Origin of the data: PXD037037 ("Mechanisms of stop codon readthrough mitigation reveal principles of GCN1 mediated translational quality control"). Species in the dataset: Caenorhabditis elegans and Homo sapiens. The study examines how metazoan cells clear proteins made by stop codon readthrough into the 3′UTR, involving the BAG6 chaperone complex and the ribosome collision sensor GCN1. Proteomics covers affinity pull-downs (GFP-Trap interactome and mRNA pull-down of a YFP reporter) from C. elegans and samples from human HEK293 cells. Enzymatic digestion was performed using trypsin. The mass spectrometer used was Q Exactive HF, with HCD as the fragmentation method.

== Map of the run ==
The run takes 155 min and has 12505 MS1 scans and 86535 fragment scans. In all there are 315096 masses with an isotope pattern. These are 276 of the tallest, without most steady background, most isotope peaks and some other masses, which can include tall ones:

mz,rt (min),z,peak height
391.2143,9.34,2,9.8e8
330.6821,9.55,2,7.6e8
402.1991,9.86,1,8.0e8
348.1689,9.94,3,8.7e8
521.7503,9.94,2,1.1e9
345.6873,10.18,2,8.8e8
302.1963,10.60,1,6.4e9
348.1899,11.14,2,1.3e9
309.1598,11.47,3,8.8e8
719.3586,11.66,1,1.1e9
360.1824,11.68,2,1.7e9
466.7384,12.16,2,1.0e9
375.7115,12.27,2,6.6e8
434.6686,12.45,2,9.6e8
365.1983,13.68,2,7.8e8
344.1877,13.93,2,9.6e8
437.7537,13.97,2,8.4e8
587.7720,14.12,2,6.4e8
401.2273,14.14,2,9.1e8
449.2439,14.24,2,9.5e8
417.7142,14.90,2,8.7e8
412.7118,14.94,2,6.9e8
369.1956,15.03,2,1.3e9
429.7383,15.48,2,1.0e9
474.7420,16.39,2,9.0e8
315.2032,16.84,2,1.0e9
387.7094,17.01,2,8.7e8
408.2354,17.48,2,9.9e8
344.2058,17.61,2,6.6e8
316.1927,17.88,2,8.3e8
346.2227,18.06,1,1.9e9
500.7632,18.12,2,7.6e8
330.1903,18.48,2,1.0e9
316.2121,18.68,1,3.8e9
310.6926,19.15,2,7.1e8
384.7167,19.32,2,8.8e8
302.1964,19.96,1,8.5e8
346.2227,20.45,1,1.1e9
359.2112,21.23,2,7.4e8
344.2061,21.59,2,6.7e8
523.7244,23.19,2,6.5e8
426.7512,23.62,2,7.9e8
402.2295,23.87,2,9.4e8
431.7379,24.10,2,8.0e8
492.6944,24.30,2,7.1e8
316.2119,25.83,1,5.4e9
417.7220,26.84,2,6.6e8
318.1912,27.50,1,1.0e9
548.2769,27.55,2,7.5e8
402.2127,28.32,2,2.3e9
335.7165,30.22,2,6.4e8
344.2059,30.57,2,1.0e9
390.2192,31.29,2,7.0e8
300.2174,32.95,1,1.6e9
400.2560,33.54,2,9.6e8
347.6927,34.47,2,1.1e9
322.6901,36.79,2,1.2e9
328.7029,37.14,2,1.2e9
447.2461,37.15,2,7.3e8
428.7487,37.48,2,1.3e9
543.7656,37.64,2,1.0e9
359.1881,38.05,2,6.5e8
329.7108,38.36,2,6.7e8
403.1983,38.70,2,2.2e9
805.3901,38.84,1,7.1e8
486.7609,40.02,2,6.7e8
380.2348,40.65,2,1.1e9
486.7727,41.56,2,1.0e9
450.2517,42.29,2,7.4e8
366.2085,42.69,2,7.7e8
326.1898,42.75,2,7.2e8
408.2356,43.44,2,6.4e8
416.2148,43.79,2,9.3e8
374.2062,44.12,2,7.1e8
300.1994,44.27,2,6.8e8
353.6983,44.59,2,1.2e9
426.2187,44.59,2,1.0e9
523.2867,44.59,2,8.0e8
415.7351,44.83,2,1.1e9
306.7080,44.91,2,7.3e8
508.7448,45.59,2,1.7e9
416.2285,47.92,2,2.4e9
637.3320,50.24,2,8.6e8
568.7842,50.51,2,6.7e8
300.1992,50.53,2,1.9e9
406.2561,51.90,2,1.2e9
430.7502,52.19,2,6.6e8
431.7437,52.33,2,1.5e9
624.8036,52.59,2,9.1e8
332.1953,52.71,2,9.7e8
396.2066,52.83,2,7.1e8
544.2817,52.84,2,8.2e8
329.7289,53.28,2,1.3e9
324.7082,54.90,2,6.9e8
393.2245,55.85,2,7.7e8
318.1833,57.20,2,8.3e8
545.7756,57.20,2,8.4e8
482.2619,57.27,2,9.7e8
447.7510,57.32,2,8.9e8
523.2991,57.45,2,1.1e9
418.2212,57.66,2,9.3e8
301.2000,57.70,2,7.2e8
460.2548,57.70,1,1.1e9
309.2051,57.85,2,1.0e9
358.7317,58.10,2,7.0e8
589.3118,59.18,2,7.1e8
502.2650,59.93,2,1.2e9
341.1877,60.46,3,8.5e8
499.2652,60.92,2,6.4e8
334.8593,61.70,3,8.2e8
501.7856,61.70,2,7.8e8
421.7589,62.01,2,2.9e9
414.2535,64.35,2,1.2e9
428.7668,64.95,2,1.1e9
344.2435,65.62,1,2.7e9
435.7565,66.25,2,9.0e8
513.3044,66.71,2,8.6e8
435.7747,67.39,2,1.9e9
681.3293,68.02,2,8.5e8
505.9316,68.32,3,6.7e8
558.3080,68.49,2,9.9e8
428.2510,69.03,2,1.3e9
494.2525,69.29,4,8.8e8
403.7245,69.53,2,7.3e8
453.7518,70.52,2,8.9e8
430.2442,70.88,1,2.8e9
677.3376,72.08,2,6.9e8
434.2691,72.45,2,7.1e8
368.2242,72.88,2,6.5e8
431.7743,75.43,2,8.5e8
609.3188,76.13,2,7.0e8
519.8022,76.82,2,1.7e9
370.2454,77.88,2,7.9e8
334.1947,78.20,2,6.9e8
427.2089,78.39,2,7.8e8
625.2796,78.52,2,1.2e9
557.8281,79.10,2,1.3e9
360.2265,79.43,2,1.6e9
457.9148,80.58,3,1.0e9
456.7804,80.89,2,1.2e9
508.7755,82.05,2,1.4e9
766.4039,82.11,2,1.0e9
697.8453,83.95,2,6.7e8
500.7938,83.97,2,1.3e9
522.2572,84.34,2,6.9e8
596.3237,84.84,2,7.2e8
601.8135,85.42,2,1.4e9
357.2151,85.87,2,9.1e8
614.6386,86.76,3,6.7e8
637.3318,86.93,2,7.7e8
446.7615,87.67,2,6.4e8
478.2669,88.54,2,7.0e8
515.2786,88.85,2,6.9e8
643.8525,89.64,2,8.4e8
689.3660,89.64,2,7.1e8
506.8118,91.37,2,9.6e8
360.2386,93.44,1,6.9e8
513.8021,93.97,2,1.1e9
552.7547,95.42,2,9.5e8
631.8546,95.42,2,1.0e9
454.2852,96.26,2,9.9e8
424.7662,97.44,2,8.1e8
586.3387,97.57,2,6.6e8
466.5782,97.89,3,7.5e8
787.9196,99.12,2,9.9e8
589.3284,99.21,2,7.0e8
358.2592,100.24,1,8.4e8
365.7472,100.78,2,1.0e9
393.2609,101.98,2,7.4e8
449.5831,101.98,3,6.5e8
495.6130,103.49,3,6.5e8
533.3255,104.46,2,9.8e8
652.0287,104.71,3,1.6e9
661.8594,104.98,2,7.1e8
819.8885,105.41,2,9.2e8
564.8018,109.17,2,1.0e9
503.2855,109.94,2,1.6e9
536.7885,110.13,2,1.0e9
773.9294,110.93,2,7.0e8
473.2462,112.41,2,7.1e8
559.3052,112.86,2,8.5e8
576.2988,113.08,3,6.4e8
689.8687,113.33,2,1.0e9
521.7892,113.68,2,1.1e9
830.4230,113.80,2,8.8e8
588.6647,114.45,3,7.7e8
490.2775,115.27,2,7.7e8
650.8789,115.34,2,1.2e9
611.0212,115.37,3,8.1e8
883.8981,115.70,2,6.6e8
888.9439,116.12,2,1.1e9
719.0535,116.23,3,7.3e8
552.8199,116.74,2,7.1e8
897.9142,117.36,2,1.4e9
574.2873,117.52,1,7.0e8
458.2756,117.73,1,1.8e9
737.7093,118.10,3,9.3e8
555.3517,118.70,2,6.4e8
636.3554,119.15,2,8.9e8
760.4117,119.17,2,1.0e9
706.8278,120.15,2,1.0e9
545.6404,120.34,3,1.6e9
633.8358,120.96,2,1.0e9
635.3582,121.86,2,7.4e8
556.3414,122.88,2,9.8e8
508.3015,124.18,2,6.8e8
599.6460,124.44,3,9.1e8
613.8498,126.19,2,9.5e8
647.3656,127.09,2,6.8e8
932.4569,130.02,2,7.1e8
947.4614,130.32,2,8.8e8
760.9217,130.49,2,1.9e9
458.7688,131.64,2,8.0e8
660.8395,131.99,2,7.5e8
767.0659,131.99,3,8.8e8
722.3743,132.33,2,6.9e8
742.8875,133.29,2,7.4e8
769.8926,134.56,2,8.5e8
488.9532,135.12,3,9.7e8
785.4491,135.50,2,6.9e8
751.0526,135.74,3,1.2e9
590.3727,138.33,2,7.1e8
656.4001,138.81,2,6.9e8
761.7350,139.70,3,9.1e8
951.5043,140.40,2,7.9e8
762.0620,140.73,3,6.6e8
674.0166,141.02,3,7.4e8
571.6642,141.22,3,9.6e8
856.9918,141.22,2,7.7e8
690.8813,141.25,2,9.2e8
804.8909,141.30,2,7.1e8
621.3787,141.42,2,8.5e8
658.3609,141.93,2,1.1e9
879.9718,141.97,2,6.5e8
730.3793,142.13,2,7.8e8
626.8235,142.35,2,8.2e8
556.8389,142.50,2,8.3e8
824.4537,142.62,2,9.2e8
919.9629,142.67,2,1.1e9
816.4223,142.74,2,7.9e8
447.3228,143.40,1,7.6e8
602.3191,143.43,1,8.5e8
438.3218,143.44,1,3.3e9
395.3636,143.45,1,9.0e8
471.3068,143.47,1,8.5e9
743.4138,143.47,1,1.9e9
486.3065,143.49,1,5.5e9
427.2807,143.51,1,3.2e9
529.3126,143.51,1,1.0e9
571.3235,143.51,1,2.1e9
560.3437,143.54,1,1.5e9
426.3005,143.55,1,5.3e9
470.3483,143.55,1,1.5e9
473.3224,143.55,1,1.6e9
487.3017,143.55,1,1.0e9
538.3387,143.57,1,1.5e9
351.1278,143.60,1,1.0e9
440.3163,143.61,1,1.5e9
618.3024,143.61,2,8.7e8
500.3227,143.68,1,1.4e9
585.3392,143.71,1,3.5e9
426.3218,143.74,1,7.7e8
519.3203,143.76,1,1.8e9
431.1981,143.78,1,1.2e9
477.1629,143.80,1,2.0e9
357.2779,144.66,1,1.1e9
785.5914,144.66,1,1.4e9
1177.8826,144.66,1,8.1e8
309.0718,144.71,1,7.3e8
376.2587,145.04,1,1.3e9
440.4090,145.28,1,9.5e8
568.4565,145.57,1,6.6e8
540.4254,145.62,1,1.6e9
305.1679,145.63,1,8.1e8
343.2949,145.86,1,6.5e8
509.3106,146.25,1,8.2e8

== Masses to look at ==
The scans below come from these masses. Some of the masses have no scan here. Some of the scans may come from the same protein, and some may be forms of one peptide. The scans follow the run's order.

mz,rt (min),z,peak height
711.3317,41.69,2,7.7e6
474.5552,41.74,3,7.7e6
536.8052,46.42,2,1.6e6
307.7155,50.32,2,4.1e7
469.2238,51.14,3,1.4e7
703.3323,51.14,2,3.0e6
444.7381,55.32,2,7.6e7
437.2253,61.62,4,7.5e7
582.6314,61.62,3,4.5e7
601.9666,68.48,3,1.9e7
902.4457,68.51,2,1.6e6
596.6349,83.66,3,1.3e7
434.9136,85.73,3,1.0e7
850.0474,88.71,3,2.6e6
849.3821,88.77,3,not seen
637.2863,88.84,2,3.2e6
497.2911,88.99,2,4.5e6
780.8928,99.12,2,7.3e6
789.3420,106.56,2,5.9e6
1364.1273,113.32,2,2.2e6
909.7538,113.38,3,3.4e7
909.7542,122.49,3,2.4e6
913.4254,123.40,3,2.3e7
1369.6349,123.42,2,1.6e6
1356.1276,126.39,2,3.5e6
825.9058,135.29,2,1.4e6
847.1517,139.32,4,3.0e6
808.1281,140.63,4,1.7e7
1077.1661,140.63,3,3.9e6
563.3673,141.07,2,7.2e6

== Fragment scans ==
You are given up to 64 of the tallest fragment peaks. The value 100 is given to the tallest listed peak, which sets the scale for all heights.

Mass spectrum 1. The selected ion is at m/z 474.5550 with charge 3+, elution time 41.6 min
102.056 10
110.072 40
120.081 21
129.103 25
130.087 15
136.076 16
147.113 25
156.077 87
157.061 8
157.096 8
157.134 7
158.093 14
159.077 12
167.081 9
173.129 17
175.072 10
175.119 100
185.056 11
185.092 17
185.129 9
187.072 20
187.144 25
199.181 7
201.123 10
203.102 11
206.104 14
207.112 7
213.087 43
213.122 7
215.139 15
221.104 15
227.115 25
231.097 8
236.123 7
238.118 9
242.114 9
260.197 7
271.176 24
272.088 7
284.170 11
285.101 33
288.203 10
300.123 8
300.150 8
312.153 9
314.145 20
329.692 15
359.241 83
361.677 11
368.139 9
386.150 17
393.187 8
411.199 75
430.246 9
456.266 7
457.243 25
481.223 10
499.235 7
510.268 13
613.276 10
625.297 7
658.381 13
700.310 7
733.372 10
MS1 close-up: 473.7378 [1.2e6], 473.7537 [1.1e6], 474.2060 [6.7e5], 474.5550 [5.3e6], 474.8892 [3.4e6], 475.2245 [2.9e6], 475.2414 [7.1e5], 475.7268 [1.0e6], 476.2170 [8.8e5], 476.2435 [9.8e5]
Explained peaks:
mz,ion
156.077,y1 +H
227.115,y2 +A
314.145,y3 +S
411.199,y4 +P
206.104,y4^2
510.268,y5 +V
625.297,y6 +D
361.677,y7^2 +P
285.101,b2 +M(ox)H
386.150,b3 +T
499.235,b4 +I
613.276,b5 +N
700.310,b6 +S
393.187,y4-18
221.104,b2-64
368.139,b3-18
481.223,b4-18
312.153,int(PDV)
110.072,immonium H
Leading candidate: M(ox)HTINSPDVPSAH
Match confidence: good
Protein: Probable galaptin lec-8 (lec-8, Q09610)

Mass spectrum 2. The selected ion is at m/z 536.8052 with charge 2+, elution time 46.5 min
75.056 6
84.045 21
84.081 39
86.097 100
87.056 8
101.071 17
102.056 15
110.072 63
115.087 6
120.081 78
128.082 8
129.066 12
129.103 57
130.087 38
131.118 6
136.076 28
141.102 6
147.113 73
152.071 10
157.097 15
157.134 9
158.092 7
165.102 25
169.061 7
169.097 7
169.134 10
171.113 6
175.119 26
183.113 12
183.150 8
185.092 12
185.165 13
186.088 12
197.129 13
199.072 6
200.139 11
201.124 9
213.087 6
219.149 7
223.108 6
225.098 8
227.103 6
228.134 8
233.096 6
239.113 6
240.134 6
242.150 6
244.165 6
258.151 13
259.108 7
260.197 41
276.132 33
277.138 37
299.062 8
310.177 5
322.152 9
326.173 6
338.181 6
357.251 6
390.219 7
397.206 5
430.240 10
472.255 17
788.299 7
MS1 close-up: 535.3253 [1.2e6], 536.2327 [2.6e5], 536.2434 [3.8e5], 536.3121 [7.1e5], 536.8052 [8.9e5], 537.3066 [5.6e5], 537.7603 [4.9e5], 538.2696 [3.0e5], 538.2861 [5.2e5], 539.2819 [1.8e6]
Explained peaks:
mz,ion
147.113,y1 +K
260.197,y2 +I
228.134,b2 +QV
129.103,y1-18
130.087,y1-17
101.071,a1
200.139,a2
84.045,immonium E-18
84.081,immonium K-17
86.097,immonium L/I
87.056,immonium N
102.056,immonium E
Leading candidate: QVLQETNIK
Match confidence: good
Protein: DNA polymerase V (CELE_K04C2.2, Q21210)

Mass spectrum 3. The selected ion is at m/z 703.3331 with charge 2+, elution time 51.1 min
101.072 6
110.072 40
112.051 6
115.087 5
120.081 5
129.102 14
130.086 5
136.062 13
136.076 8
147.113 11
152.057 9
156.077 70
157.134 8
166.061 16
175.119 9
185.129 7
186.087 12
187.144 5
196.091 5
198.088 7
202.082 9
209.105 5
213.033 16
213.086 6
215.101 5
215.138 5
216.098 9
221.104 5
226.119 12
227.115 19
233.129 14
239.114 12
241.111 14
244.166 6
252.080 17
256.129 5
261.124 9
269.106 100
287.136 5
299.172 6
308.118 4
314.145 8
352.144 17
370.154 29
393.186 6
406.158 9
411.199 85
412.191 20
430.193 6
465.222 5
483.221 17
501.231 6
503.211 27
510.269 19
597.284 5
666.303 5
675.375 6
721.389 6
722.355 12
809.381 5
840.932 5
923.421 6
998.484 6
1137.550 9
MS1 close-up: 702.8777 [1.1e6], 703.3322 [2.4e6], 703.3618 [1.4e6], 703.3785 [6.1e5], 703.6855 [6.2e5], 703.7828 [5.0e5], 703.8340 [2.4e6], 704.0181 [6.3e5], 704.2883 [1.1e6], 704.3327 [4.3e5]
Relative to scan 1, the neutral mass is about 15.99 Da lighter. The peaks in common include that scan's y1, y2, y3, y4 and y5. Moved by the same mass: scan 1's b2 to 269.106, b3 to 370.154, b5 to 597.284.
Explained peaks:
mz,ion
156.077,y1 +H
227.115,y2 +A
314.145,y3 +S
411.199,y4 +P
510.269,y5 +V
722.355,y7 +PD
809.381,y8 +S
923.421,y9 +N
1137.550,y11 +TI
269.106,b2 +MH
370.154,b3 +T
597.284,b5 +IN
209.105,y2-18
393.186,y4-18
352.144,b3-18
465.222,b4-18
666.303,b6-18
241.111,a2
187.144,int(TI-28)
202.082,int(NS)
213.086,int(PD)
215.101,int(DV)
215.138,int(TI)
221.104,int(HT-18)
239.114,int(HT)
256.129,int(PSA)
110.072,immonium H
Leading candidate: MHTINSPDVPSAH
Match confidence: firm
Protein: Probable galaptin lec-8 (lec-8, Q09610)

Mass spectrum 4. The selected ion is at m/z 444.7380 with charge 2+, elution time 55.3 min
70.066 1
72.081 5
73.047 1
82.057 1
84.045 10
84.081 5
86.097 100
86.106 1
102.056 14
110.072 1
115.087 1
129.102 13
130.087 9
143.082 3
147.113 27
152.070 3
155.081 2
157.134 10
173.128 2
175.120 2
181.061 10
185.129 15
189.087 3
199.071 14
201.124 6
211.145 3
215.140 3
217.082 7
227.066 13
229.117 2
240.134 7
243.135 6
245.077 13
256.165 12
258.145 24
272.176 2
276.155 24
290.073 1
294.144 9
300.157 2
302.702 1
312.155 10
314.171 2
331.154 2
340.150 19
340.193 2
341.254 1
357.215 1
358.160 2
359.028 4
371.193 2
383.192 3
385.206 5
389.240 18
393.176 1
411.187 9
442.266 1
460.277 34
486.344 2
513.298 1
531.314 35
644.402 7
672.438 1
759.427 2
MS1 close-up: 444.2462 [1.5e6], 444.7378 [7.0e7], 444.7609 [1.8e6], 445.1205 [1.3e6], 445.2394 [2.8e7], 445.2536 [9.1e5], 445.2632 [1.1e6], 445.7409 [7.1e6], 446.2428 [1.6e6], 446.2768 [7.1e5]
Explained peaks:
mz,ion
147.113,y1 +K
276.155,y2 +E
389.240,y3 +L
460.277,y4 +A
531.314,y5 +A
644.402,y6 +L
759.427,y7 +D
245.077,b2 +ED
358.160,b3 +L
129.102,y1-18
130.087,y1-17
258.145,y2-18
442.266,y4-18
513.298,y5-18
227.066,b2-18
340.150,b3-18
411.187,b4-18
102.056,a1
217.082,a2
115.087,int(AA-28)
143.082,int(AA)
157.134,int(LA-28)
185.129,int(LA)
201.124,int(DL-28)
215.140,int(LE-28)
229.117,int(DL)
243.135,int(LE)
256.165,int(LAA)
300.157,int(DLA)
314.171,int(ALE)
371.193,int(DLAA)
385.206,int(AALE)
84.045,immonium E-18
84.081,immonium K-17
86.097,immonium L/I
Leading candidate: EDLAALEK
Match confidence: firm
Protein: Tubulin alpha-2 chain (tba-2, P34690) (or a close relative)

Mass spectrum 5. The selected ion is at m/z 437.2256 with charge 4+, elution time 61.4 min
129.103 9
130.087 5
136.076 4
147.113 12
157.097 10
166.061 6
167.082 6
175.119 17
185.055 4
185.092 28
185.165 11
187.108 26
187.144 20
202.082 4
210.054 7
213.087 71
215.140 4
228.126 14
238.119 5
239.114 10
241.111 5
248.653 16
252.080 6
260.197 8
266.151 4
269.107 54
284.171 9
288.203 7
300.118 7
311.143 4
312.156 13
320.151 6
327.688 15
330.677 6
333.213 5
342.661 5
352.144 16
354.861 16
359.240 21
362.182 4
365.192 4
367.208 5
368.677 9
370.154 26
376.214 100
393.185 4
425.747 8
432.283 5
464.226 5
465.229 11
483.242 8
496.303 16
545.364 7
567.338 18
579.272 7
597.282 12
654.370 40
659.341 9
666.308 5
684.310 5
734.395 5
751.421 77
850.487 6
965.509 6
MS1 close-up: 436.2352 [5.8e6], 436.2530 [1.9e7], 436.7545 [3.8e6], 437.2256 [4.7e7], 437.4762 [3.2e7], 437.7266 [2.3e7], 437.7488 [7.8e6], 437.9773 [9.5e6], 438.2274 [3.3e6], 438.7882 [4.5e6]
Against scan 3, the neutral mass is about 340.22 Da heavier. The peaks in common include scan 3's b2, b3 and b5. Shifted by that mass: that scan's y1 to 496.303 (y4 here), y2 to 567.338 (y5 here), y3 to 654.370 (y6 here), y4 to 751.421 (y7 here), y5 to 850.487 (y8 here).
Explained peaks:
mz,ion
175.119,y1 +R
288.203,y2 +I
359.240,y3 +A
496.303,y4 +H
248.653,y4^2
567.338,y5 +A
284.171,y5^2
654.370,y6 +S
327.688,y6^2
751.421,y7 +P
376.214,y7^2
850.487,y8 +V
425.747,y8^2
965.509,y9 +D
354.861,y10^3 +P
269.107,b2 +MH
370.154,b3 +T
483.242,b4 +I
597.282,b5 +N
684.310,b6 +S
342.661,b6^2
734.395,y7-17
367.208,y7-18^2
352.144,b3-18
465.229,b4-18
579.272,b5-18
666.308,b6-18
241.111,a2
157.097,int(SP-28)
167.082,int(SP-18)
185.092,int(SP)
187.144,int(TI-28)
202.082,int(NS)
213.087,int(PD)
215.140,int(TI)
239.114,int(HT)
300.118,int(SPD)
312.156,int(PDV)
393.185,int(PSAH)
464.226,int(PSAHA)
Leading candidate: MHTINSPDVPSAHAIR
Match confidence: firm
Protein: Probable galaptin lec-8 (lec-8, Q09610)

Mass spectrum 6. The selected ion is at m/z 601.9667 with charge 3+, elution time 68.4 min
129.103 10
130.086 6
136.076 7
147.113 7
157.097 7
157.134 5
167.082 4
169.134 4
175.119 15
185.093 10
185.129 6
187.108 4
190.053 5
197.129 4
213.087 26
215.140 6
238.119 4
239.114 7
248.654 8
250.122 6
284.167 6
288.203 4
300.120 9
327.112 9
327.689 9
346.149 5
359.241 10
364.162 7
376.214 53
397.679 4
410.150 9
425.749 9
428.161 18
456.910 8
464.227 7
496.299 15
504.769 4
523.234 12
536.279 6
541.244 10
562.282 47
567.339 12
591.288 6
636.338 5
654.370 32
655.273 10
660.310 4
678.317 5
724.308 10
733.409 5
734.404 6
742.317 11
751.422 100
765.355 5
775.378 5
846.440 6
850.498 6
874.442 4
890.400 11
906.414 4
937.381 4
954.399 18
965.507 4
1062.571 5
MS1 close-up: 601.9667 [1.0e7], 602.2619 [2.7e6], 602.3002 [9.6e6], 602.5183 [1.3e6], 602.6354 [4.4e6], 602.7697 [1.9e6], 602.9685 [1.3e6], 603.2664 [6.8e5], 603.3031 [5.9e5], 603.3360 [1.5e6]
Relative to scan 5, the neutral mass is about 58.00 Da heavier. The peaks in common include that scan's y4^2, y5, y6, y6^2, y7, y7^2, y8 and y8^2. Moved by the same mass: scan 5's b2 to 327.112, b3 to 428.161, b4 to 541.244, b6 to 742.317.
Explained peaks:
mz,ion
175.119,y1 +R
288.203,y2 +I
359.241,y3 +A
496.299,y4 +H
248.654,y4^2
567.339,y5 +A
654.370,y6 +S
327.689,y6^2
751.422,y7 +P
376.214,y7^2
850.498,y8 +V
425.749,y8^2
1062.571,y10 +PD
190.053,b1 +(ac)-M(ox)
327.112,b2 +H
428.161,b3 +T
541.244,b4 +I
742.317,b6 +NS
954.399,b8 +PD
733.409,y7-18
364.162,b3-64
410.150,b3-18
523.234,b4-18
591.288,b5-64
678.317,b6-64
724.308,b6-18
775.378,b7-64
890.400,b8-64
937.381,b8-17
157.097,int(SP-28)
157.134,int(AI-28)
167.082,int(SP-18)
169.134,int(VP-28)
185.093,int(SP)
185.129,int(AI)
197.129,int(VP)
213.087,int(PD)
215.140,int(TI)
239.114,int(HT)
300.120,int(SPD)
464.227,int(PSAHA)
Leading candidate: (ac)-M(ox)HTINSPDVPSAHAIR
Match confidence: firm
Protein: Probable galaptin lec-8 (lec-8, Q09610)

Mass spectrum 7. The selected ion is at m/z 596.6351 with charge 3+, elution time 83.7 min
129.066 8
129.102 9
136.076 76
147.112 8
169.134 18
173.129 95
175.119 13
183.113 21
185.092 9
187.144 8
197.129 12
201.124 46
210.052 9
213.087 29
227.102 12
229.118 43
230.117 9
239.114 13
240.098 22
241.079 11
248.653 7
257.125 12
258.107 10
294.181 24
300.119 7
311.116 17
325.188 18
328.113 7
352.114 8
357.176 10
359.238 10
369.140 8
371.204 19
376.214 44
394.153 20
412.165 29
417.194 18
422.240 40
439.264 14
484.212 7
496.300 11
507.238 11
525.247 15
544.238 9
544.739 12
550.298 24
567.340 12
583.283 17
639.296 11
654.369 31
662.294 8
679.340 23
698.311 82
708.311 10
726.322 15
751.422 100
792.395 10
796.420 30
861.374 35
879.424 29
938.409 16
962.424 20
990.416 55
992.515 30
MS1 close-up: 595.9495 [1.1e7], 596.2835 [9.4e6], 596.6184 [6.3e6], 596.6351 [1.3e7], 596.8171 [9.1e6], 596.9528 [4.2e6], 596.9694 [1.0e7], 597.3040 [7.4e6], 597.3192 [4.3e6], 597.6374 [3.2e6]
Relative to scan 6, the neutral mass is about 15.99 Da lighter. Recurring here: scan 6's y1, y3, y4, y4^2, y5, y6, y7 and y7^2. Moved by the same mass: that scan's b2 to 311.116, b3 to 412.165, b4 to 525.247, b6 to 726.322, b8 to 938.409.
Explained peaks:
mz,ion
175.119,y1 +R
359.238,y3 +AI
496.300,y4 +H
248.653,y4^2
567.340,y5 +A
654.369,y6 +S
751.422,y7 +P
376.214,y7^2
311.116,b2 +(ac)-MH
412.165,b3 +T
525.247,b4 +I
639.296,b5 +N
726.322,b6 +S
938.409,b8 +PD
394.153,b3-18
507.238,b4-18
708.311,b6-18
300.119,int(SPD)
Leading candidate: (ac)-MHTINSPDVPSAHAIR
Match confidence: firm
Protein: Probable galaptin lec-8 (lec-8, Q09610)
Probable second peptide in the scan: VDRPDDYEPPVQQEV, charge 3, m/z 595.95; its peaks: b3 371.204, b5 583.283, b6 698.311, y7 796.420, b7 861.374, b8 990.416

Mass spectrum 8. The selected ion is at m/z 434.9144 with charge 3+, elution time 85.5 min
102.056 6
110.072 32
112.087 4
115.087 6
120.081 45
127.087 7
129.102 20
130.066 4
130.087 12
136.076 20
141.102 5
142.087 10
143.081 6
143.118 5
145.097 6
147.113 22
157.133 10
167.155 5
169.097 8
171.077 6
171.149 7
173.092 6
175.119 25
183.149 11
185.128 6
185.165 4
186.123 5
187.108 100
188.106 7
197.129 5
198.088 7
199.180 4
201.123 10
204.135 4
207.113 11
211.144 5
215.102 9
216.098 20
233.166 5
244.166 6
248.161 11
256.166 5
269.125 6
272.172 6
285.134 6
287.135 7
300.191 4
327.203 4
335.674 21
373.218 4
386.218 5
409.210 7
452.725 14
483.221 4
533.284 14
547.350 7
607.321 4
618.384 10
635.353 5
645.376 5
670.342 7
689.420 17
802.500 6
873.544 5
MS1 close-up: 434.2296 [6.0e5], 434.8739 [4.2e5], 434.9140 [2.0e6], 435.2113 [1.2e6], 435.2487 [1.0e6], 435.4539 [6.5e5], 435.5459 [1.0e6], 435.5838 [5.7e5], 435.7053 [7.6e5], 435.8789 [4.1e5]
Explained peaks:
mz,ion
147.113,y1 +K
248.161,y2 +T
547.350,y4 +IK(cm)
618.384,y5 +A
689.420,y6 +A
802.500,y7 +I
873.544,y8 +A
215.102,b2 +DV
129.102,y1-18
130.087,y1-17
483.221,b5-18
187.108,a2
256.166,int(AIA)
269.125,int(NTA-18)
287.135,int(NTA)
327.203,int(AIAA)
Leading candidate: DVNTAIAAIK(cm)TK
Match confidence: fair
Protein: Tubulin alpha-2 chain (tba-2, P34690), if the peptide is right

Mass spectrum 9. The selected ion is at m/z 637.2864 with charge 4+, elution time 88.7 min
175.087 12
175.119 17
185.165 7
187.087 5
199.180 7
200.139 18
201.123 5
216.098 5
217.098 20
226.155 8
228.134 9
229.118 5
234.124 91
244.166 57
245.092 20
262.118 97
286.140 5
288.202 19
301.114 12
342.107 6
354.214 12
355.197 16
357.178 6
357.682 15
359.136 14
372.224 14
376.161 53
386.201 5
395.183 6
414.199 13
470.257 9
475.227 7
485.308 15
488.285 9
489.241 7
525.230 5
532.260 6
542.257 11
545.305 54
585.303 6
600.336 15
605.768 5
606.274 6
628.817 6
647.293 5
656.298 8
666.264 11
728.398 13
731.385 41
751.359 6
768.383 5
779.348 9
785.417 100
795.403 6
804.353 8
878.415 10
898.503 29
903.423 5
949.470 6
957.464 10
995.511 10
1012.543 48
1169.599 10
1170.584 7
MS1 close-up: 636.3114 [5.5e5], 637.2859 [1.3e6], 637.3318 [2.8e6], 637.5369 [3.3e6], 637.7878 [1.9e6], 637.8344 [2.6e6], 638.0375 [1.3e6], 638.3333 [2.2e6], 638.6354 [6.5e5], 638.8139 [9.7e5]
Explained peaks:
mz,ion
175.119,y1 +R
288.202,y2 +I
488.285,y4 +AE
545.305,y5 +G
731.385,y6 +W
666.264,b5
779.348,b6 +I
878.415,b7 +V
475.227,b8^2 +A
605.768,b10^2 +M(ox)N
656.298,b11^2 +T
357.682,y6-17^2
647.293,b11-18^2
606.274,b10^2 isotope
Leading candidate: FEHDHIVAM(ox)NTC(cam)TN(deam)GAWGAEIR
Match confidence: good
Protein: Probable galaptin lec-8 (lec-8, Q09610)

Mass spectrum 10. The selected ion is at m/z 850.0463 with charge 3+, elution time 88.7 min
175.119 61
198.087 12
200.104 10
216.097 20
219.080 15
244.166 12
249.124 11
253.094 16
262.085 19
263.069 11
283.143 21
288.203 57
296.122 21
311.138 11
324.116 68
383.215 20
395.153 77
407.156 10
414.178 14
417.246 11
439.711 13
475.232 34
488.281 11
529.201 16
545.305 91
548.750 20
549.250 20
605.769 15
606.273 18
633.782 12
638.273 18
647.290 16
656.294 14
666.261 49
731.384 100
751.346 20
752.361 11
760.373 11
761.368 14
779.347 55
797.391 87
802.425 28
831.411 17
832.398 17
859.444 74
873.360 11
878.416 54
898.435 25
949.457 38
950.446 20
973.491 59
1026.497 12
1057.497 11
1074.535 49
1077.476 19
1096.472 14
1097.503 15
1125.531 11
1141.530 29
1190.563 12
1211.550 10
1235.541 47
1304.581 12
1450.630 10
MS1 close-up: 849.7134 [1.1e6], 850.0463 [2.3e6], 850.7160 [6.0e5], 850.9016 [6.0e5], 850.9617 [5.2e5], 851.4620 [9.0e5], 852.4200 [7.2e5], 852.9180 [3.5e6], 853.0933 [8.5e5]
Explained peaks:
mz,ion
175.119,y1 +R
288.203,y2 +I
417.246,y3 +E
488.281,y4 +A
545.305,y5 +G
731.384,y6 +W
802.425,y7 +A
859.444,y8 +G
1235.541,y11 +C(cam)TN(deam)
1450.630,y13 +NT
414.178,b3 +FEH
529.201,b4 +D
666.261,b5 +H
779.347,b6 +I
878.416,b7 +V
439.711,b7^2
949.457,b8 +A
475.232,b8^2
548.750,b9^2 +M(ox)
605.769,b10^2 +N
656.294,b11^2 +T
1057.497,y10-18
647.290,b11-18^2
249.124,a2
198.087,int(NT-18)
216.097,int(NT)
219.080,int(AM(ox))
253.094,int(HD)
262.085,int(M(ox)N)
549.250,b9^2 isotope
606.273,b10^2 isotope
Leading candidate: FEHDHIVAM(ox)NTC(cam)TN(deam)GAWGAEIR with an M+2 precursor
Match confidence: tentative
Competing matches: FEHDHIVAM(ox)NTC(cam)TNGAWGAEIR with an M+3 precursor, speculative; FEHDHIVAM(ox)N(deam)TC(cam)TNGAWGAEIR with an M+2 precursor, speculative
A deamidated peptide is hard to tell from a heavier isotope of the unmodified one.
Protein: Probable galaptin lec-8 (lec-8, Q09610)

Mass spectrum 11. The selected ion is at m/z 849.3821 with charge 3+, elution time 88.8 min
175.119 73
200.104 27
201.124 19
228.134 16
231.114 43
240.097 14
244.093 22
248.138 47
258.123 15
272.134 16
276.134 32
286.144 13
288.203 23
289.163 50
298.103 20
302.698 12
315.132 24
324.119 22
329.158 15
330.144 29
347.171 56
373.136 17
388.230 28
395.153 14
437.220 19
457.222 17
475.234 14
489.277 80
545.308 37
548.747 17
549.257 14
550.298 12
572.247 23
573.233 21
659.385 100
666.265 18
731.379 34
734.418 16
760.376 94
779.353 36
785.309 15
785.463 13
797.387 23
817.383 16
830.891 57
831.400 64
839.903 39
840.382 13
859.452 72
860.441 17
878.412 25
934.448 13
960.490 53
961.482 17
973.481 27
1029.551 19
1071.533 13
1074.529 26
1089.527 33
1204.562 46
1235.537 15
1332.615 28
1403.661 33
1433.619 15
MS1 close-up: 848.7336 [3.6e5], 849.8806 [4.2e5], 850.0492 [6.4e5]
Same neutral mass as scan 9, at another charge and at about the same time. A modification may sit on another residue here, which would move the fragments between the two sites. Shared peaks include that scan's b5, b6, b7, b8^2, y1, y2, y5 and y6.
Explained peaks:
mz,ion
175.119,y1 +R
288.203,y2 +I
545.308,y5 +GAE
731.379,y6 +W
859.452,y8 +GA
973.481,y9 +N
1074.529,y10 +T
666.265,b5
779.353,b6 +I
878.412,b7 +V
475.234,b8^2 +A
548.747,b9^2 +M(ox)
1433.619,y13-17
Leading candidate: FEHDHIVAM(ox)N(deam)TC(cam)TNGAWGAEIR
Match confidence: tentative
Competing matches: FEHDHIVAM(ox)NTC(cam)TNGAWGAEIR with an M+1 precursor, speculative; FEHDHIVAM(ox)NTC(cam)TN(deam)GAWGAEIR, speculative
A deamidated peptide is hard to tell from a heavier isotope of the unmodified one.
Protein: Probable galaptin lec-8 (lec-8, Q09610)

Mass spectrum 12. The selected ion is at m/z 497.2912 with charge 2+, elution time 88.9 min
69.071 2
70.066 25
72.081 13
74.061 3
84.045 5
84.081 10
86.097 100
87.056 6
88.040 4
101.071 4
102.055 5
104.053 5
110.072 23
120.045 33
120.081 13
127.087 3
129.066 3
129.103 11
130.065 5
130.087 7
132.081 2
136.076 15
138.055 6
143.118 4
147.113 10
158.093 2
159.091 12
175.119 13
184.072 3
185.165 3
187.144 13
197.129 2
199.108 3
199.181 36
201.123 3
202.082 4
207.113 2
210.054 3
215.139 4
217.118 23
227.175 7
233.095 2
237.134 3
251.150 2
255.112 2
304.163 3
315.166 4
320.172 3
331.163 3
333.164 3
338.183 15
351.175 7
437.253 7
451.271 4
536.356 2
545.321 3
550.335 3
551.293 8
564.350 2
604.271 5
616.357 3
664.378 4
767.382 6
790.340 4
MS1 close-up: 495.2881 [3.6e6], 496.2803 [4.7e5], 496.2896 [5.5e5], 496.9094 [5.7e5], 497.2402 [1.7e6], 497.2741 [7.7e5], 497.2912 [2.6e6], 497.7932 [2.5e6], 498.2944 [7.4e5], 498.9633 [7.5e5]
Explained peaks:
mz,ion
175.119,y1 +R
338.183,y2 +Y
451.271,y3 +L
564.350,y4 +L
331.163,b3 +KSD
158.093,y1-17
320.172,y2-18
199.108,b2-17
72.081,immonium V
84.081,immonium K-17
86.097,immonium L/I
88.040,immonium D
136.076,immonium Y
Leading candidate: KSDVLLYR
Match confidence: fair
Protein: Receptor-type guanylate cyclase gcy-14 (gcy-14, Q23310) (or a close relative), if the peptide is right

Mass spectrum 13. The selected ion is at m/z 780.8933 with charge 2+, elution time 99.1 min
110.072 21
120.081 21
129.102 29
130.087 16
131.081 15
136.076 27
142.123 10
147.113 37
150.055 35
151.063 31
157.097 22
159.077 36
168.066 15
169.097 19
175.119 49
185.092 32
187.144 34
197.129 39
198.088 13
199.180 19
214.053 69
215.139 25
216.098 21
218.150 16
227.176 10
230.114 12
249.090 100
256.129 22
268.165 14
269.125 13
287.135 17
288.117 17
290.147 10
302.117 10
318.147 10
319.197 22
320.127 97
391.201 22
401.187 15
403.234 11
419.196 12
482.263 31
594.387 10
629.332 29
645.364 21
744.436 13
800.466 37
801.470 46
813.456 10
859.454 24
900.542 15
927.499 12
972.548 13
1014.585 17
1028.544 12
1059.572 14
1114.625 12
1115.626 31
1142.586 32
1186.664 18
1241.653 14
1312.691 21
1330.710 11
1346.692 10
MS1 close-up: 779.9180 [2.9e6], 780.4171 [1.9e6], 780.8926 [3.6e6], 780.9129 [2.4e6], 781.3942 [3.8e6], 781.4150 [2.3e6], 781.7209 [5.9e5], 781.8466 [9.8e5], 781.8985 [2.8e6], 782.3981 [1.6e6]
Explained peaks:
mz,ion
147.113,y1 +K
218.150,y2 +A
319.197,y3 +T
482.263,y4 +Y
629.332,y5 +F
813.456,y7 +AL
927.499,y8 +N
1028.544,y9 +T
1142.586,y10 +N
1241.653,y11 +V
1312.691,y12 +A
249.090,b2 +TM(ox)
320.127,b3 +A
419.196,b4 +V
129.102,y1-18
130.087,y1-17
185.092,b2-64
256.129,b3-64
302.117,b3-18
401.187,b4-18
391.201,a4
269.125,int(TNA-18)
287.135,int(TNA)
318.147,int(M(ox)AV)
120.081,immonium F
136.076,immonium Y
Leading candidate: TM(ox)AVNTNALFYTAK
Match confidence: firm
Protein: DeHydrogenases, Short chain (dhs-19, Q22392)

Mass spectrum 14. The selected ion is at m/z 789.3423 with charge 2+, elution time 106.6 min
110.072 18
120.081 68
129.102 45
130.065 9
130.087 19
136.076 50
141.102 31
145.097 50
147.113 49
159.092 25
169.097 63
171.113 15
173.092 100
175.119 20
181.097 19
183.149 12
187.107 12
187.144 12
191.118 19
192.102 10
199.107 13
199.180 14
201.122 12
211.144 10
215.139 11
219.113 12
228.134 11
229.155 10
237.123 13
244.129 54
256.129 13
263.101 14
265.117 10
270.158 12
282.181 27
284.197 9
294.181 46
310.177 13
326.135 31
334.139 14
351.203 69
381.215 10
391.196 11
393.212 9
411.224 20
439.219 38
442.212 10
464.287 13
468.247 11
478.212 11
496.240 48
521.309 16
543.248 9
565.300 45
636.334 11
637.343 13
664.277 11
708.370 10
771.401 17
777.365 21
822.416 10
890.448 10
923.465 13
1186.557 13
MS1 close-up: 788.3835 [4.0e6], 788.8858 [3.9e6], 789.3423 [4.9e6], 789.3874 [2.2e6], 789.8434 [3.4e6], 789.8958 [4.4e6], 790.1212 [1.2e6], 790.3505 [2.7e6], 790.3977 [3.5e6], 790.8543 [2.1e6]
Explained peaks: -
Leading candidate: unassigned
Some peaks fit a peptide that may have been co-isolated: TAAFDFTNAAPSAYK, charge 2, m/z 787.88; its peaks: y1 147.113, b2 173.092, b3 244.129, y2 310.177, y3 381.215, b4 391.196, y4 468.247, y5 565.300, y6 636.334

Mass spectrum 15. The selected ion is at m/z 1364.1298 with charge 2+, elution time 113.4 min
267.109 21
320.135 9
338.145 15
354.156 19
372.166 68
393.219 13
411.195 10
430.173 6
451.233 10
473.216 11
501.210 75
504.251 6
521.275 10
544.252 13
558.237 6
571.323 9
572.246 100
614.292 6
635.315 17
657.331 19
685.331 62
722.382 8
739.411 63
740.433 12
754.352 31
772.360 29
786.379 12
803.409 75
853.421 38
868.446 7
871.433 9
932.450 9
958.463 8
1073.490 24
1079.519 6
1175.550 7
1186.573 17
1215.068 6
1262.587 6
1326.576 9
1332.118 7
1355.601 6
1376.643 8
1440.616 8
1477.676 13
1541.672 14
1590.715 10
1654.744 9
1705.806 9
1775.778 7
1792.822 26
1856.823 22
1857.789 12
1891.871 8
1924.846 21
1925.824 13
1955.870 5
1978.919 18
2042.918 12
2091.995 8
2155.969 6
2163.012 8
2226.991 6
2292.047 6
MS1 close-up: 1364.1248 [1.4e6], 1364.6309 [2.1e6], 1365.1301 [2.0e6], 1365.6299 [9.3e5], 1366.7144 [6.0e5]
Explained peaks:
mz,ion
393.219,y3 +M(ox)VK
521.275,y4 +Q
635.315,y5 +N
803.409,y7 +PA
932.450,y8 +E
1079.519,y9 +F
1326.576,y11 +SC(cam)
1440.616,y12 +N
1541.672,y13 +T
1654.744,y14 +I
1856.823,y16 +SD
1955.870,y17 +V
2042.918,y18 +S
372.166,b3 +AYH
501.210,b4 +E
572.246,b5 +A
685.331,b6 +L
772.360,b7 +S
871.433,b8 +V
958.463,b9 +S
1073.490,b10 +D
1186.573,b11 +I
1924.846,b17
504.251,y4-17
571.323,y5-64
739.411,y7-64
786.379,y7-17
1175.550,y10-64
1262.587,y11-64
1477.676,y13-64
1792.822,y16-64
1978.919,y18-64
2091.995,y19-64
354.156,b3-18
754.352,b7-18
853.421,b8-18
473.216,a4
544.252,a5
657.331,a6
1332.118,precursor-64^2
1355.601,precursor-17^2
267.109,int(HE)
320.135,int(HEA-18)
338.145,int(HEA)
430.173,int(YHE)
451.233,int(HEAL)
558.237,int(PANQM(ox))
Leading candidate: AYHEALSVSDITNSC(cam)FEPANQM(ox)VK
Match confidence: firm
Protein: Tubulin alpha-2 chain (tba-2, P34690)

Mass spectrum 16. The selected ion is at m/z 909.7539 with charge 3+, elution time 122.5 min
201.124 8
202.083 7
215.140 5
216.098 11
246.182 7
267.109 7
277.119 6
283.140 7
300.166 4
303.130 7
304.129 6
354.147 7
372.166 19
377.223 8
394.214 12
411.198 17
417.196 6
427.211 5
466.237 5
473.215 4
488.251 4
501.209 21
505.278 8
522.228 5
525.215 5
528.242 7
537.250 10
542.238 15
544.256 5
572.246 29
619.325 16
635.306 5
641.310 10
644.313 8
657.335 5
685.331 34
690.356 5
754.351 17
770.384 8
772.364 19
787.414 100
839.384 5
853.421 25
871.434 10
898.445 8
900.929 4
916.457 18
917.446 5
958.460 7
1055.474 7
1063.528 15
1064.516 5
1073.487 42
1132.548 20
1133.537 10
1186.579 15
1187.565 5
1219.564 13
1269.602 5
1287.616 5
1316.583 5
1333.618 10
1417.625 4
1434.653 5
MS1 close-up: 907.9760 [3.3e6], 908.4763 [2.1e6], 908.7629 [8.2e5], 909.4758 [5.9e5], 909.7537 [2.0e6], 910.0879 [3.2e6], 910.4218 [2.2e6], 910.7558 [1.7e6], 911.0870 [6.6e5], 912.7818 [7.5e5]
Same neutral mass as scan 15, at another charge, but 9 min later. A modification may sit on another residue here, which would move the fragments between the two sites. Recurring here: that scan's b4, b5, b6, b7, b8, b9, b10 and b11.
Explained peaks:
mz,ion
246.182,y2 +VK
377.223,y3 +M
505.278,y4 +Q
619.325,y5 +N
690.356,y6 +A
372.166,b3 +AYH
501.209,b4 +E
572.246,b5 +A
685.331,b6 +L
772.364,b7 +S
871.434,b8 +V
958.460,b9 +S
1073.487,b10 +D
537.250,b10^2
1186.579,b11 +I
1287.616,b12 +T
644.313,b12^2
488.251,y4-17
754.351,b7-18
853.421,b8-18
427.211,b8-18^2
1055.474,b10-18
528.242,b10-18^2
1269.602,b12-18
635.306,b12-18^2
473.215,a4
657.335,a6
201.124,int(LS)
202.083,int(NS)
215.140,int(IT)
216.098,int(TN)
267.109,int(HE)
277.119,int(FE)
303.130,int(TNS)
417.196,int(SDIT)
Leading candidate: AYHEALSVSDITNSC(cam)FEP(ox)ANQMVK
Match confidence: tentative
Competing matches: AYHEALSVSDITNSC(cam)FEPANQM(ox)VK, tentative
These differ only in where the modification sits.
Protein: Tubulin alpha-2 chain (tba-2, P34690)

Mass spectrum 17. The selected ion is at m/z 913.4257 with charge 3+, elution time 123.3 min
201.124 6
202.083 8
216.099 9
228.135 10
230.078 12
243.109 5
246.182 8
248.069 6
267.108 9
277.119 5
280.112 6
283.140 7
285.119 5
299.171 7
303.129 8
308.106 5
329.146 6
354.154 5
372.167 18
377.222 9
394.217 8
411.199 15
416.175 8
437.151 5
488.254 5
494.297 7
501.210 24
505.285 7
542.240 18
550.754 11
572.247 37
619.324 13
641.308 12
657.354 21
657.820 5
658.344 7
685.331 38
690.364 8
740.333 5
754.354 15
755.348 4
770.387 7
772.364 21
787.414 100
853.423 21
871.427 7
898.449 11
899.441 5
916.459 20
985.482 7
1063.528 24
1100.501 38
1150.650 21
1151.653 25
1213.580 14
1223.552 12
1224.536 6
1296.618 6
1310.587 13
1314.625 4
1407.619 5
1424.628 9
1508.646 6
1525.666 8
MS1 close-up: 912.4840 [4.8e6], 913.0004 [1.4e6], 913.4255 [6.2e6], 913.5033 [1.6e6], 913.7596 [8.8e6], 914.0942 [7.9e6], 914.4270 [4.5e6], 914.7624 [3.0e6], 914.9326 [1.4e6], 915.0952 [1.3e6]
Explained peaks:
mz,ion
246.182,y2 +VK
377.222,y3 +M
505.285,y4 +Q
619.324,y5 +N
690.364,y6 +A
787.414,y7 +P
916.459,y8 +E
1063.528,y9 +F
1223.552,y10 +C(cam)
1310.587,y11 +S
1424.628,y12 +N
1525.666,y13 +T
372.167,b3 +AYH
501.210,b4 +E
572.247,b5 +A
685.331,b6 +L
772.364,b7 +S
871.427,b8 +V
985.482,b9 +N
1100.501,b10 +D
550.754,b10^2
1213.580,b11 +I
1314.625,b12 +T
657.820,b12^2
488.254,y4-17
770.387,y7-17
898.449,y8-18
1508.646,y13-17
354.154,b3-18
754.354,b7-18
853.423,b8-18
542.240,b10-17^2
1296.618,b12-18
201.124,int(LS)
202.083,int(NS)
216.099,int(TN)
230.078,int(ND)
243.109,int(NQ)
248.069,int(SC(cam))
267.108,int(HE)
277.119,int(FE)
280.112,int(C(cam)F-28)
283.140,int(PAN)
285.119,int(TNS-18)
303.129,int(TNS)
308.106,int(C(cam)F)
329.146,int(VND)
411.199,int(PANQ)
416.175,int(SVND)
437.151,int(C(cam)FE)
641.308,int(PANQMV)
Leading candidate: AYHEALSVNDITNSC(cam)FEPANQMVK
Match confidence: firm
Protein: a variant or close relative of Tubulin alpha-2 chain (tba-2, P34690)

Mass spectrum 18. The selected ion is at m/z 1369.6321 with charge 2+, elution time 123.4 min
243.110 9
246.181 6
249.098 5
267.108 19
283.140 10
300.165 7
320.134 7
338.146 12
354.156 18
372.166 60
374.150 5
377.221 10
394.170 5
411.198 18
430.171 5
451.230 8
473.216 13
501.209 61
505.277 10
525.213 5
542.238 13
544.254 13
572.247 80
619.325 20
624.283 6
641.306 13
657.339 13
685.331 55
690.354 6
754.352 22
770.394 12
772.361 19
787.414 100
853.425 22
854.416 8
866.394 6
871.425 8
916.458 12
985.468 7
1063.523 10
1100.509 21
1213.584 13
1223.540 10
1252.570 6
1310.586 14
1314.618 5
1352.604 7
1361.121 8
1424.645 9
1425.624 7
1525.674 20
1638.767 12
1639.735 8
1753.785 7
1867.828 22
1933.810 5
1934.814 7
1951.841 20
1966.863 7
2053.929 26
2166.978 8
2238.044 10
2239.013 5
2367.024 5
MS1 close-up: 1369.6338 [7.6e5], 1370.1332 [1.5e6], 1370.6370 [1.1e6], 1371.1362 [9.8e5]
Same neutral mass as scan 17, in a different charge state and at about the same time. Recurring here: scan 17's y6, y7, y8, y9, y10, y11, y12 and y13.
Explained peaks:
mz,ion
246.181,y2 +VK
377.221,y3 +M
505.277,y4 +Q
619.325,y5 +N
690.354,y6 +A
787.414,y7 +P
916.458,y8 +E
1063.523,y9 +F
1223.540,y10 +C(cam)
1310.586,y11 +S
1424.645,y12 +N
1525.674,y13 +T
1638.767,y14 +I
1753.785,y15 +D
1867.828,y16 +N
2053.929,y18 +SV
2166.978,y19 +L
2238.044,y20 +A
1252.570,y22^2 +HE
372.166,b3 +AYH
501.209,b4 +E
572.247,b5 +A
685.331,b6 +L
772.361,b7 +S
871.425,b8 +V
985.468,b9 +N
1100.509,b10 +D
1213.584,b11 +I
1314.618,b12 +T
1951.841,b17
770.394,y7-17
354.156,b3-18
754.352,b7-18
853.425,b8-18
1933.810,b17-18
1934.814,b17-17
473.216,a4
544.254,a5
657.339,a6
1361.121,precursor-17^2
243.110,int(NQ)
249.098,int(HE-18)
267.108,int(HE)
283.140,int(PAN)
320.134,int(HEA-18)
338.146,int(HEA)
374.150,int(NQM)
411.198,int(PANQ)
430.171,int(YHE)
451.230,int(HEAL)
542.238,int(PANQM)
641.306,int(PANQMV)
Leading candidate: AYHEALSVNDITNSC(cam)FEPANQMVK
Match confidence: firm
Protein: a variant or close relative of Tubulin alpha-2 chain (tba-2, P34690)

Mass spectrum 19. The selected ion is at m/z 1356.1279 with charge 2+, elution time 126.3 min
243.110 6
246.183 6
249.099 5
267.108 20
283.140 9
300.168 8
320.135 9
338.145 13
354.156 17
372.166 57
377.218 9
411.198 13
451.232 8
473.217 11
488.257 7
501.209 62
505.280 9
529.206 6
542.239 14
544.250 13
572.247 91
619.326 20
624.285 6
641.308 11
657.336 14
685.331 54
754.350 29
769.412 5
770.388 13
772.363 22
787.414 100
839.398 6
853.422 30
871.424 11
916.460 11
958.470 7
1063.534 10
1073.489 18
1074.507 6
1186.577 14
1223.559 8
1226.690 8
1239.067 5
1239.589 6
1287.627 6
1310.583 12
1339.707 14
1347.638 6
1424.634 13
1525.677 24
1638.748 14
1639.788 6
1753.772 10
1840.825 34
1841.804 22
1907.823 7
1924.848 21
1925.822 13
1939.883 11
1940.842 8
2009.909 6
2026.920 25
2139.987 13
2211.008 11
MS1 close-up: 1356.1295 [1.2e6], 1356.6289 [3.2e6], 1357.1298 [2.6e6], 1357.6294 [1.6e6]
Against scan 15, the neutral mass is about 16.00 Da lighter. The peaks in common include that scan's b5, b6, b7, b8, b9, b10, b11 and b17. Moved by the same mass: that scan's y3 to 377.218, y4 to 505.280, y5 to 619.326, y7 to 787.414, y8 to 916.460.
Explained peaks:
mz,ion
246.183,y2 +VK
377.218,y3 +M
505.280,y4 +Q
619.326,y5 +N
787.414,y7 +PA
916.460,y8 +E
1063.534,y9 +F
1223.559,y10 +C(cam)
1310.583,y11 +S
1424.634,y12 +N
1525.677,y13 +T
1638.748,y14 +I
1753.772,y15 +D
1840.825,y16 +S
1939.883,y17 +V
2026.920,y18 +S
2139.987,y19 +L
2211.008,y20 +A
1239.067,y22^2 +HE
372.166,b3 +AYH
501.209,b4 +E
572.247,b5 +A
685.331,b6 +L
772.363,b7 +S
871.424,b8 +V
958.470,b9 +S
1073.489,b10 +D
1186.577,b11 +I
1287.627,b12 +T
1924.848,b17
488.257,y4-17
770.388,y7-17
2009.909,y18-17
354.156,b3-18
754.350,b7-18
853.422,b8-18
1907.823,b17-17
473.217,a4
544.250,a5
657.336,a6
1347.638,precursor-17^2
243.110,int(NQ)
249.099,int(HE-18)
267.108,int(HE)
283.140,int(PAN)
320.135,int(HEA-18)
338.145,int(HEA)
411.198,int(PANQ)
451.232,int(HEAL)
542.239,int(PANQM)
641.308,int(PANQMV)
Leading candidate: AYHEALSVSDITNSC(cam)FEPANQMVK
Match confidence: firm
Protein: Tubulin alpha-2 chain (tba-2, P34690)

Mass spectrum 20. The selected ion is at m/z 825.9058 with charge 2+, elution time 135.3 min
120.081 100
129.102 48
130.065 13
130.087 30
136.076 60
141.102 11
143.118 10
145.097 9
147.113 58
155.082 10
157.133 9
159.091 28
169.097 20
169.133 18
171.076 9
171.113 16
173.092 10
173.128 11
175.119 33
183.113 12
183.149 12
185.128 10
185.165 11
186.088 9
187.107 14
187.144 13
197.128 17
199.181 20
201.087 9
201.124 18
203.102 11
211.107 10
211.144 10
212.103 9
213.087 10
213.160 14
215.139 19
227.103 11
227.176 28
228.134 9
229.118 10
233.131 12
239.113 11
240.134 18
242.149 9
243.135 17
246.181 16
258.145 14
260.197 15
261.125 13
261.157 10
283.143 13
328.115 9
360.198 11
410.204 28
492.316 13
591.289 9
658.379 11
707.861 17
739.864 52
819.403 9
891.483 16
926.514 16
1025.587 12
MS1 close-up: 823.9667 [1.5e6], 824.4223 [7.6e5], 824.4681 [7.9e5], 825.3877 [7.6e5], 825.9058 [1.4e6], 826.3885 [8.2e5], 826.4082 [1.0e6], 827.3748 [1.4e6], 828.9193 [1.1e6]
Explained peaks: -
Leading candidate: no confident match

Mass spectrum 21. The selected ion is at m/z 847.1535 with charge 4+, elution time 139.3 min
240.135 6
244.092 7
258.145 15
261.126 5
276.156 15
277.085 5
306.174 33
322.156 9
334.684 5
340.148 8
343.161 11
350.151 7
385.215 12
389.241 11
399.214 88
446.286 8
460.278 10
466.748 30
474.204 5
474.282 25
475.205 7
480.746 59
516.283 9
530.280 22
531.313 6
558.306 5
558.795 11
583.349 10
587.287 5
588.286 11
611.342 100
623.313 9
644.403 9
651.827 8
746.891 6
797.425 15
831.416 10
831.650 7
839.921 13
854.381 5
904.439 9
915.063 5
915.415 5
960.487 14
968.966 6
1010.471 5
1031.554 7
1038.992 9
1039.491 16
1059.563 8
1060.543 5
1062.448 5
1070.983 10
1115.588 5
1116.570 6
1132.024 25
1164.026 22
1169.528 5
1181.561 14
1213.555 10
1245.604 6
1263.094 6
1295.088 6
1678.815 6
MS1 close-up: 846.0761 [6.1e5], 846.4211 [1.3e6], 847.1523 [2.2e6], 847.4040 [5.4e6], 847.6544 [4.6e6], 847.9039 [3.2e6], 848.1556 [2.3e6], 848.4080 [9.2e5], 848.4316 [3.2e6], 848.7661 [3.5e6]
Compared with scan 4, this peptide measures about 2497.12 Da heavier. Recurring here: scan 4's y2, y3, y4, y5 and y6.
Explained peaks:
mz,ion
276.156,y2 +EK
389.241,y3 +L
460.278,y4 +A
531.313,y5 +A
644.403,y6 +L
558.306,y10^2
746.891,y13^2 +FTE
1678.815,y15 +GE
839.921,y15^2
904.439,y16^2 +E
968.966,y17^2 +E
1070.983,y19^2 +GM(ox)
1164.026,y21^2 +GE
1213.555,y22^2 +V
1295.088,y23^2 +Y
474.282,b4
611.342,b5 +H
306.174,b5^2
797.425,b6 +W
399.214,b6^2
960.487,b7 +Y
480.746,b7^2
1059.563,b8 +V
530.280,b8^2
1116.570,b9 +G
558.795,b9^2
1245.604,b10 +E
623.313,b10^2
651.827,b11^2 +G
854.381,b14^2 +M(ox)EE
258.145,y2-18
831.416,y15-17^2
1038.992,y19-64^2
1132.024,y21-64^2
1181.561,y22-64^2
1263.094,y23-64^2
446.286,a4
583.349,a5
1031.554,a8
244.092,int(GEG)
277.085,int(M(ox)E)
322.156,int(WY-28)
343.161,int(VGEG)
350.151,int(WY)
1039.491,y19-64^2 isotope
Leading candidate: RAFVHWYVGEGM(ox)EEGEFTEAREDLAALEK
Match confidence: firm
Protein: Tubulin alpha-2 chain (tba-2, P34690)

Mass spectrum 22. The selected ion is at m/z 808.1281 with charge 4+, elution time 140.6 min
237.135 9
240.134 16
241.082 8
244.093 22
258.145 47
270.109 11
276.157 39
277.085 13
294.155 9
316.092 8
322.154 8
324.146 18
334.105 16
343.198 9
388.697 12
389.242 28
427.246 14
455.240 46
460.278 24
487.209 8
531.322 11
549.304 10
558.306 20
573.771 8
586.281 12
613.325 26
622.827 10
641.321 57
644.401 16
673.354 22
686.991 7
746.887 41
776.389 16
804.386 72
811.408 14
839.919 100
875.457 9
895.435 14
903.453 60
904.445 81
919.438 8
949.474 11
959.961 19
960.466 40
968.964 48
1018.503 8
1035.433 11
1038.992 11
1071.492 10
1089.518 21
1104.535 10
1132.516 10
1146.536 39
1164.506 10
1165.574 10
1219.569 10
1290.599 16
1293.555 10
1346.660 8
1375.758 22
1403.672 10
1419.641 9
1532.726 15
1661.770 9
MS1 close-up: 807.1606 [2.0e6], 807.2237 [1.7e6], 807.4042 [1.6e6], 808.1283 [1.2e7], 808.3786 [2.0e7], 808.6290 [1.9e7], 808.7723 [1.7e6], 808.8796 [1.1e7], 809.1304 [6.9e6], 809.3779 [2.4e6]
Against scan 21, this peptide measures about 156.10 Da lighter. The peaks in common include scan 21's y4, y5, y6, y10^2, y13^2, y15^2, y16^2 and y17^2. Moved by the same mass: scan 21's b5 to 455.240 (b4 here), b6 to 641.321 (b5 here), b7 to 804.386 (b6 here), b8 to 903.453 (b7 here), b9 to 960.466 (b8 here).
Explained peaks:
mz,ion
276.157,y2 +EK
389.242,y3 +L
460.278,y4 +A
531.322,y5 +A
644.401,y6 +L
558.306,y10^2
622.827,y11^2 +E
673.354,y12^2 +T
746.887,y13^2 +F
811.408,y14^2 +E
839.919,y15^2 +G
904.445,y16^2 +E
968.964,y17^2 +E
455.240,b4
641.321,b5 +W
804.386,b6 +Y
903.453,b7 +V
960.466,b8 +G
1089.518,b9 +E
1146.536,b10 +G
573.771,b10^2
258.145,y2-18
549.304,y10-18^2
895.435,y16-18^2
959.961,y17-18^2
427.246,a4
613.325,a5
776.389,a6
875.457,a7
237.135,int(VH)
244.093,int(GEG)
277.085,int(M(ox)E)
324.146,int(HW)
334.105,int(EGM(ox))
487.209,int(HWY)
586.281,int(VHWY)
Leading candidate: AFVHWYVGEGM(ox)EEGEFTEAREDLAALEK
Match confidence: firm
Protein: Tubulin alpha-2 chain (tba-2, P34690)

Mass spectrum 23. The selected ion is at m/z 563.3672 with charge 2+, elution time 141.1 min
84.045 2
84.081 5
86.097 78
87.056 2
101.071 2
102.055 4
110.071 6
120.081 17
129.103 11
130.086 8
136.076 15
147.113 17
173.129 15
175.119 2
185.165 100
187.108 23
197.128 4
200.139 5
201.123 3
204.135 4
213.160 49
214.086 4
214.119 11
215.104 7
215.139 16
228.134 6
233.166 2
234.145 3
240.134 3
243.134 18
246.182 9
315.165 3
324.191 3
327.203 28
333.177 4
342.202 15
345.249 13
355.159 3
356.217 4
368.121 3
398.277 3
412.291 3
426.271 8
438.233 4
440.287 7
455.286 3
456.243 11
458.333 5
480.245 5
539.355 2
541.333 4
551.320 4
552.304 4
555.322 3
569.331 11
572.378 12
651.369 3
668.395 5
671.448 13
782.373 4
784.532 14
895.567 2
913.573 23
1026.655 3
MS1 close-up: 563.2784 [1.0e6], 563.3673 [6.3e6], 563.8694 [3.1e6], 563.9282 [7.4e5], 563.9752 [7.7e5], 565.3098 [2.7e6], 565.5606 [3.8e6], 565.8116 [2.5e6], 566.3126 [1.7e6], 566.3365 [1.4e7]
Explained peaks:
mz,ion
147.113,y1 +K
246.182,y2 +V
345.249,y3 +V
458.333,y4 +I
572.378,y5 +N
671.448,y6 +V
784.532,y7 +L
913.573,y8 +E
1026.655,y9 +L
213.160,b2 +VL
342.202,b3 +E
455.286,b4 +L
668.395,b6 +VN
129.103,y1-18
130.086,y1-17
895.567,y8-18
324.191,b3-18
651.369,b6-17
185.165,a2
200.139,int(NI-28)
214.119,int(VN)
215.139,int(LE-28)
228.134,int(NI)
243.134,int(LE)
327.203,int(LVN)
356.217,int(LEL)
426.271,int(VNIV)
440.287,int(LVNI)
456.243,int(ELVN)
84.045,immonium E-18
84.081,immonium K-17
86.097,immonium L/I
87.056,immonium N
102.055,immonium E
Leading candidate: VLELVNIVVK
Match confidence: firm
Protein: DNA polymerase V (CELE_K04C2.2, Q21210)

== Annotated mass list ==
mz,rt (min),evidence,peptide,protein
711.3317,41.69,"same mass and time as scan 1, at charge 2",M(ox)HTINSPDVPSAH,lec-8
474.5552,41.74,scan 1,M(ox)HTINSPDVPSAH,lec-8
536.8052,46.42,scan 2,QVLQETNIK,DNA polymerase V (Q21210)
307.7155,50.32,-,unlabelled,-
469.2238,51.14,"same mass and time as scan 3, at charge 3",MHTINSPDVPSAH,lec-8
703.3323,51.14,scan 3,MHTINSPDVPSAH,lec-8
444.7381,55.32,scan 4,EDLAALEK,tba-2 (or a close relative)
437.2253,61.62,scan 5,MHTINSPDVPSAHAIR,lec-8
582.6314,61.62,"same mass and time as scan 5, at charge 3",MHTINSPDVPSAHAIR,lec-8
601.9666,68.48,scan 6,(ac)-M(ox)HTINSPDVPSAHAIR,lec-8
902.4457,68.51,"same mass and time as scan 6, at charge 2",(ac)-M(ox)HTINSPDVPSAHAIR,lec-8
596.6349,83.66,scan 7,(ac)-MHTINSPDVPSAHAIR,lec-8
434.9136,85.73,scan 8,DVNTAIAAIK(cm)TK (uncertain),"tba-2, if the peptide is right"
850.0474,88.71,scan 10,FEHDHIVAM(ox)NTC(cam)TN(deam)GAWGAEIR with an M+2 precursor (uncertain),lec-8
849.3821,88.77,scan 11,FEHDHIVAM(ox)N(deam)TC(cam)TNGAWGAEIR (uncertain),lec-8
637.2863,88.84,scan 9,FEHDHIVAM(ox)NTC(cam)TN(deam)GAWGAEIR,lec-8
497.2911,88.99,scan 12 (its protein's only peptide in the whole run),KSDVLLYR (uncertain),"gcy-14 (or a close relative), if the peptide is right (rests on one peptide)"
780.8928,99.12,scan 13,TM(ox)AVNTNALFYTAK,dhs-19
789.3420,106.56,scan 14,unlabelled,-
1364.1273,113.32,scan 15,AYHEALSVSDITNSC(cam)FEPANQM(ox)VK,tba-2
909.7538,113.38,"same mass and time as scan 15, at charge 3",AYHEALSVSDITNSC(cam)FEPANQM(ox)VK,tba-2
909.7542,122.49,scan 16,AYHEALSVSDITNSC(cam)FEP(ox)ANQMVK (site uncertain),tba-2
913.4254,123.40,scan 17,AYHEALSVNDITNSC(cam)FEPANQMVK,a variant or close relative of tba-2
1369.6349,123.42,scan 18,AYHEALSVNDITNSC(cam)FEPANQMVK,a variant or close relative of tba-2
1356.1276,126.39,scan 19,AYHEALSVSDITNSC(cam)FEPANQMVK,tba-2
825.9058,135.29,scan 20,unlabelled,-
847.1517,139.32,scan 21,RAFVHWYVGEGM(ox)EEGEFTEAREDLAALEK,tba-2
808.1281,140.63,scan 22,AFVHWYVGEGM(ox)EEGEFTEAREDLAALEK,tba-2
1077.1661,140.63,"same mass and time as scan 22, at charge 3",AFVHWYVGEGM(ox)EEGEFTEAREDLAALEK,tba-2
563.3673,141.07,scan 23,VLELVNIVVK,DNA polymerase V (Q21210)

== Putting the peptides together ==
- Scans 1, 3, 5, 6, 7, 9, 10 and 11: 3 peptides of Probable galaptin lec-8 (lec-8, Q09610). These scans cover residues 1-16 and 57-78 of its 180 residues.
- Scans 2 and 23: 2 peptides of DNA polymerase V (CELE_K04C2.2, Q21210). These scans cover residues 742-751 and 877-885 of its 990 residues.
- Scans 4, 15, 16, 17, 18, 19, 21 and 22: 5 peptides of Tubulin alpha-2 chain (tba-2, P34690) or of its close relatives. Scan 8 may belong here too.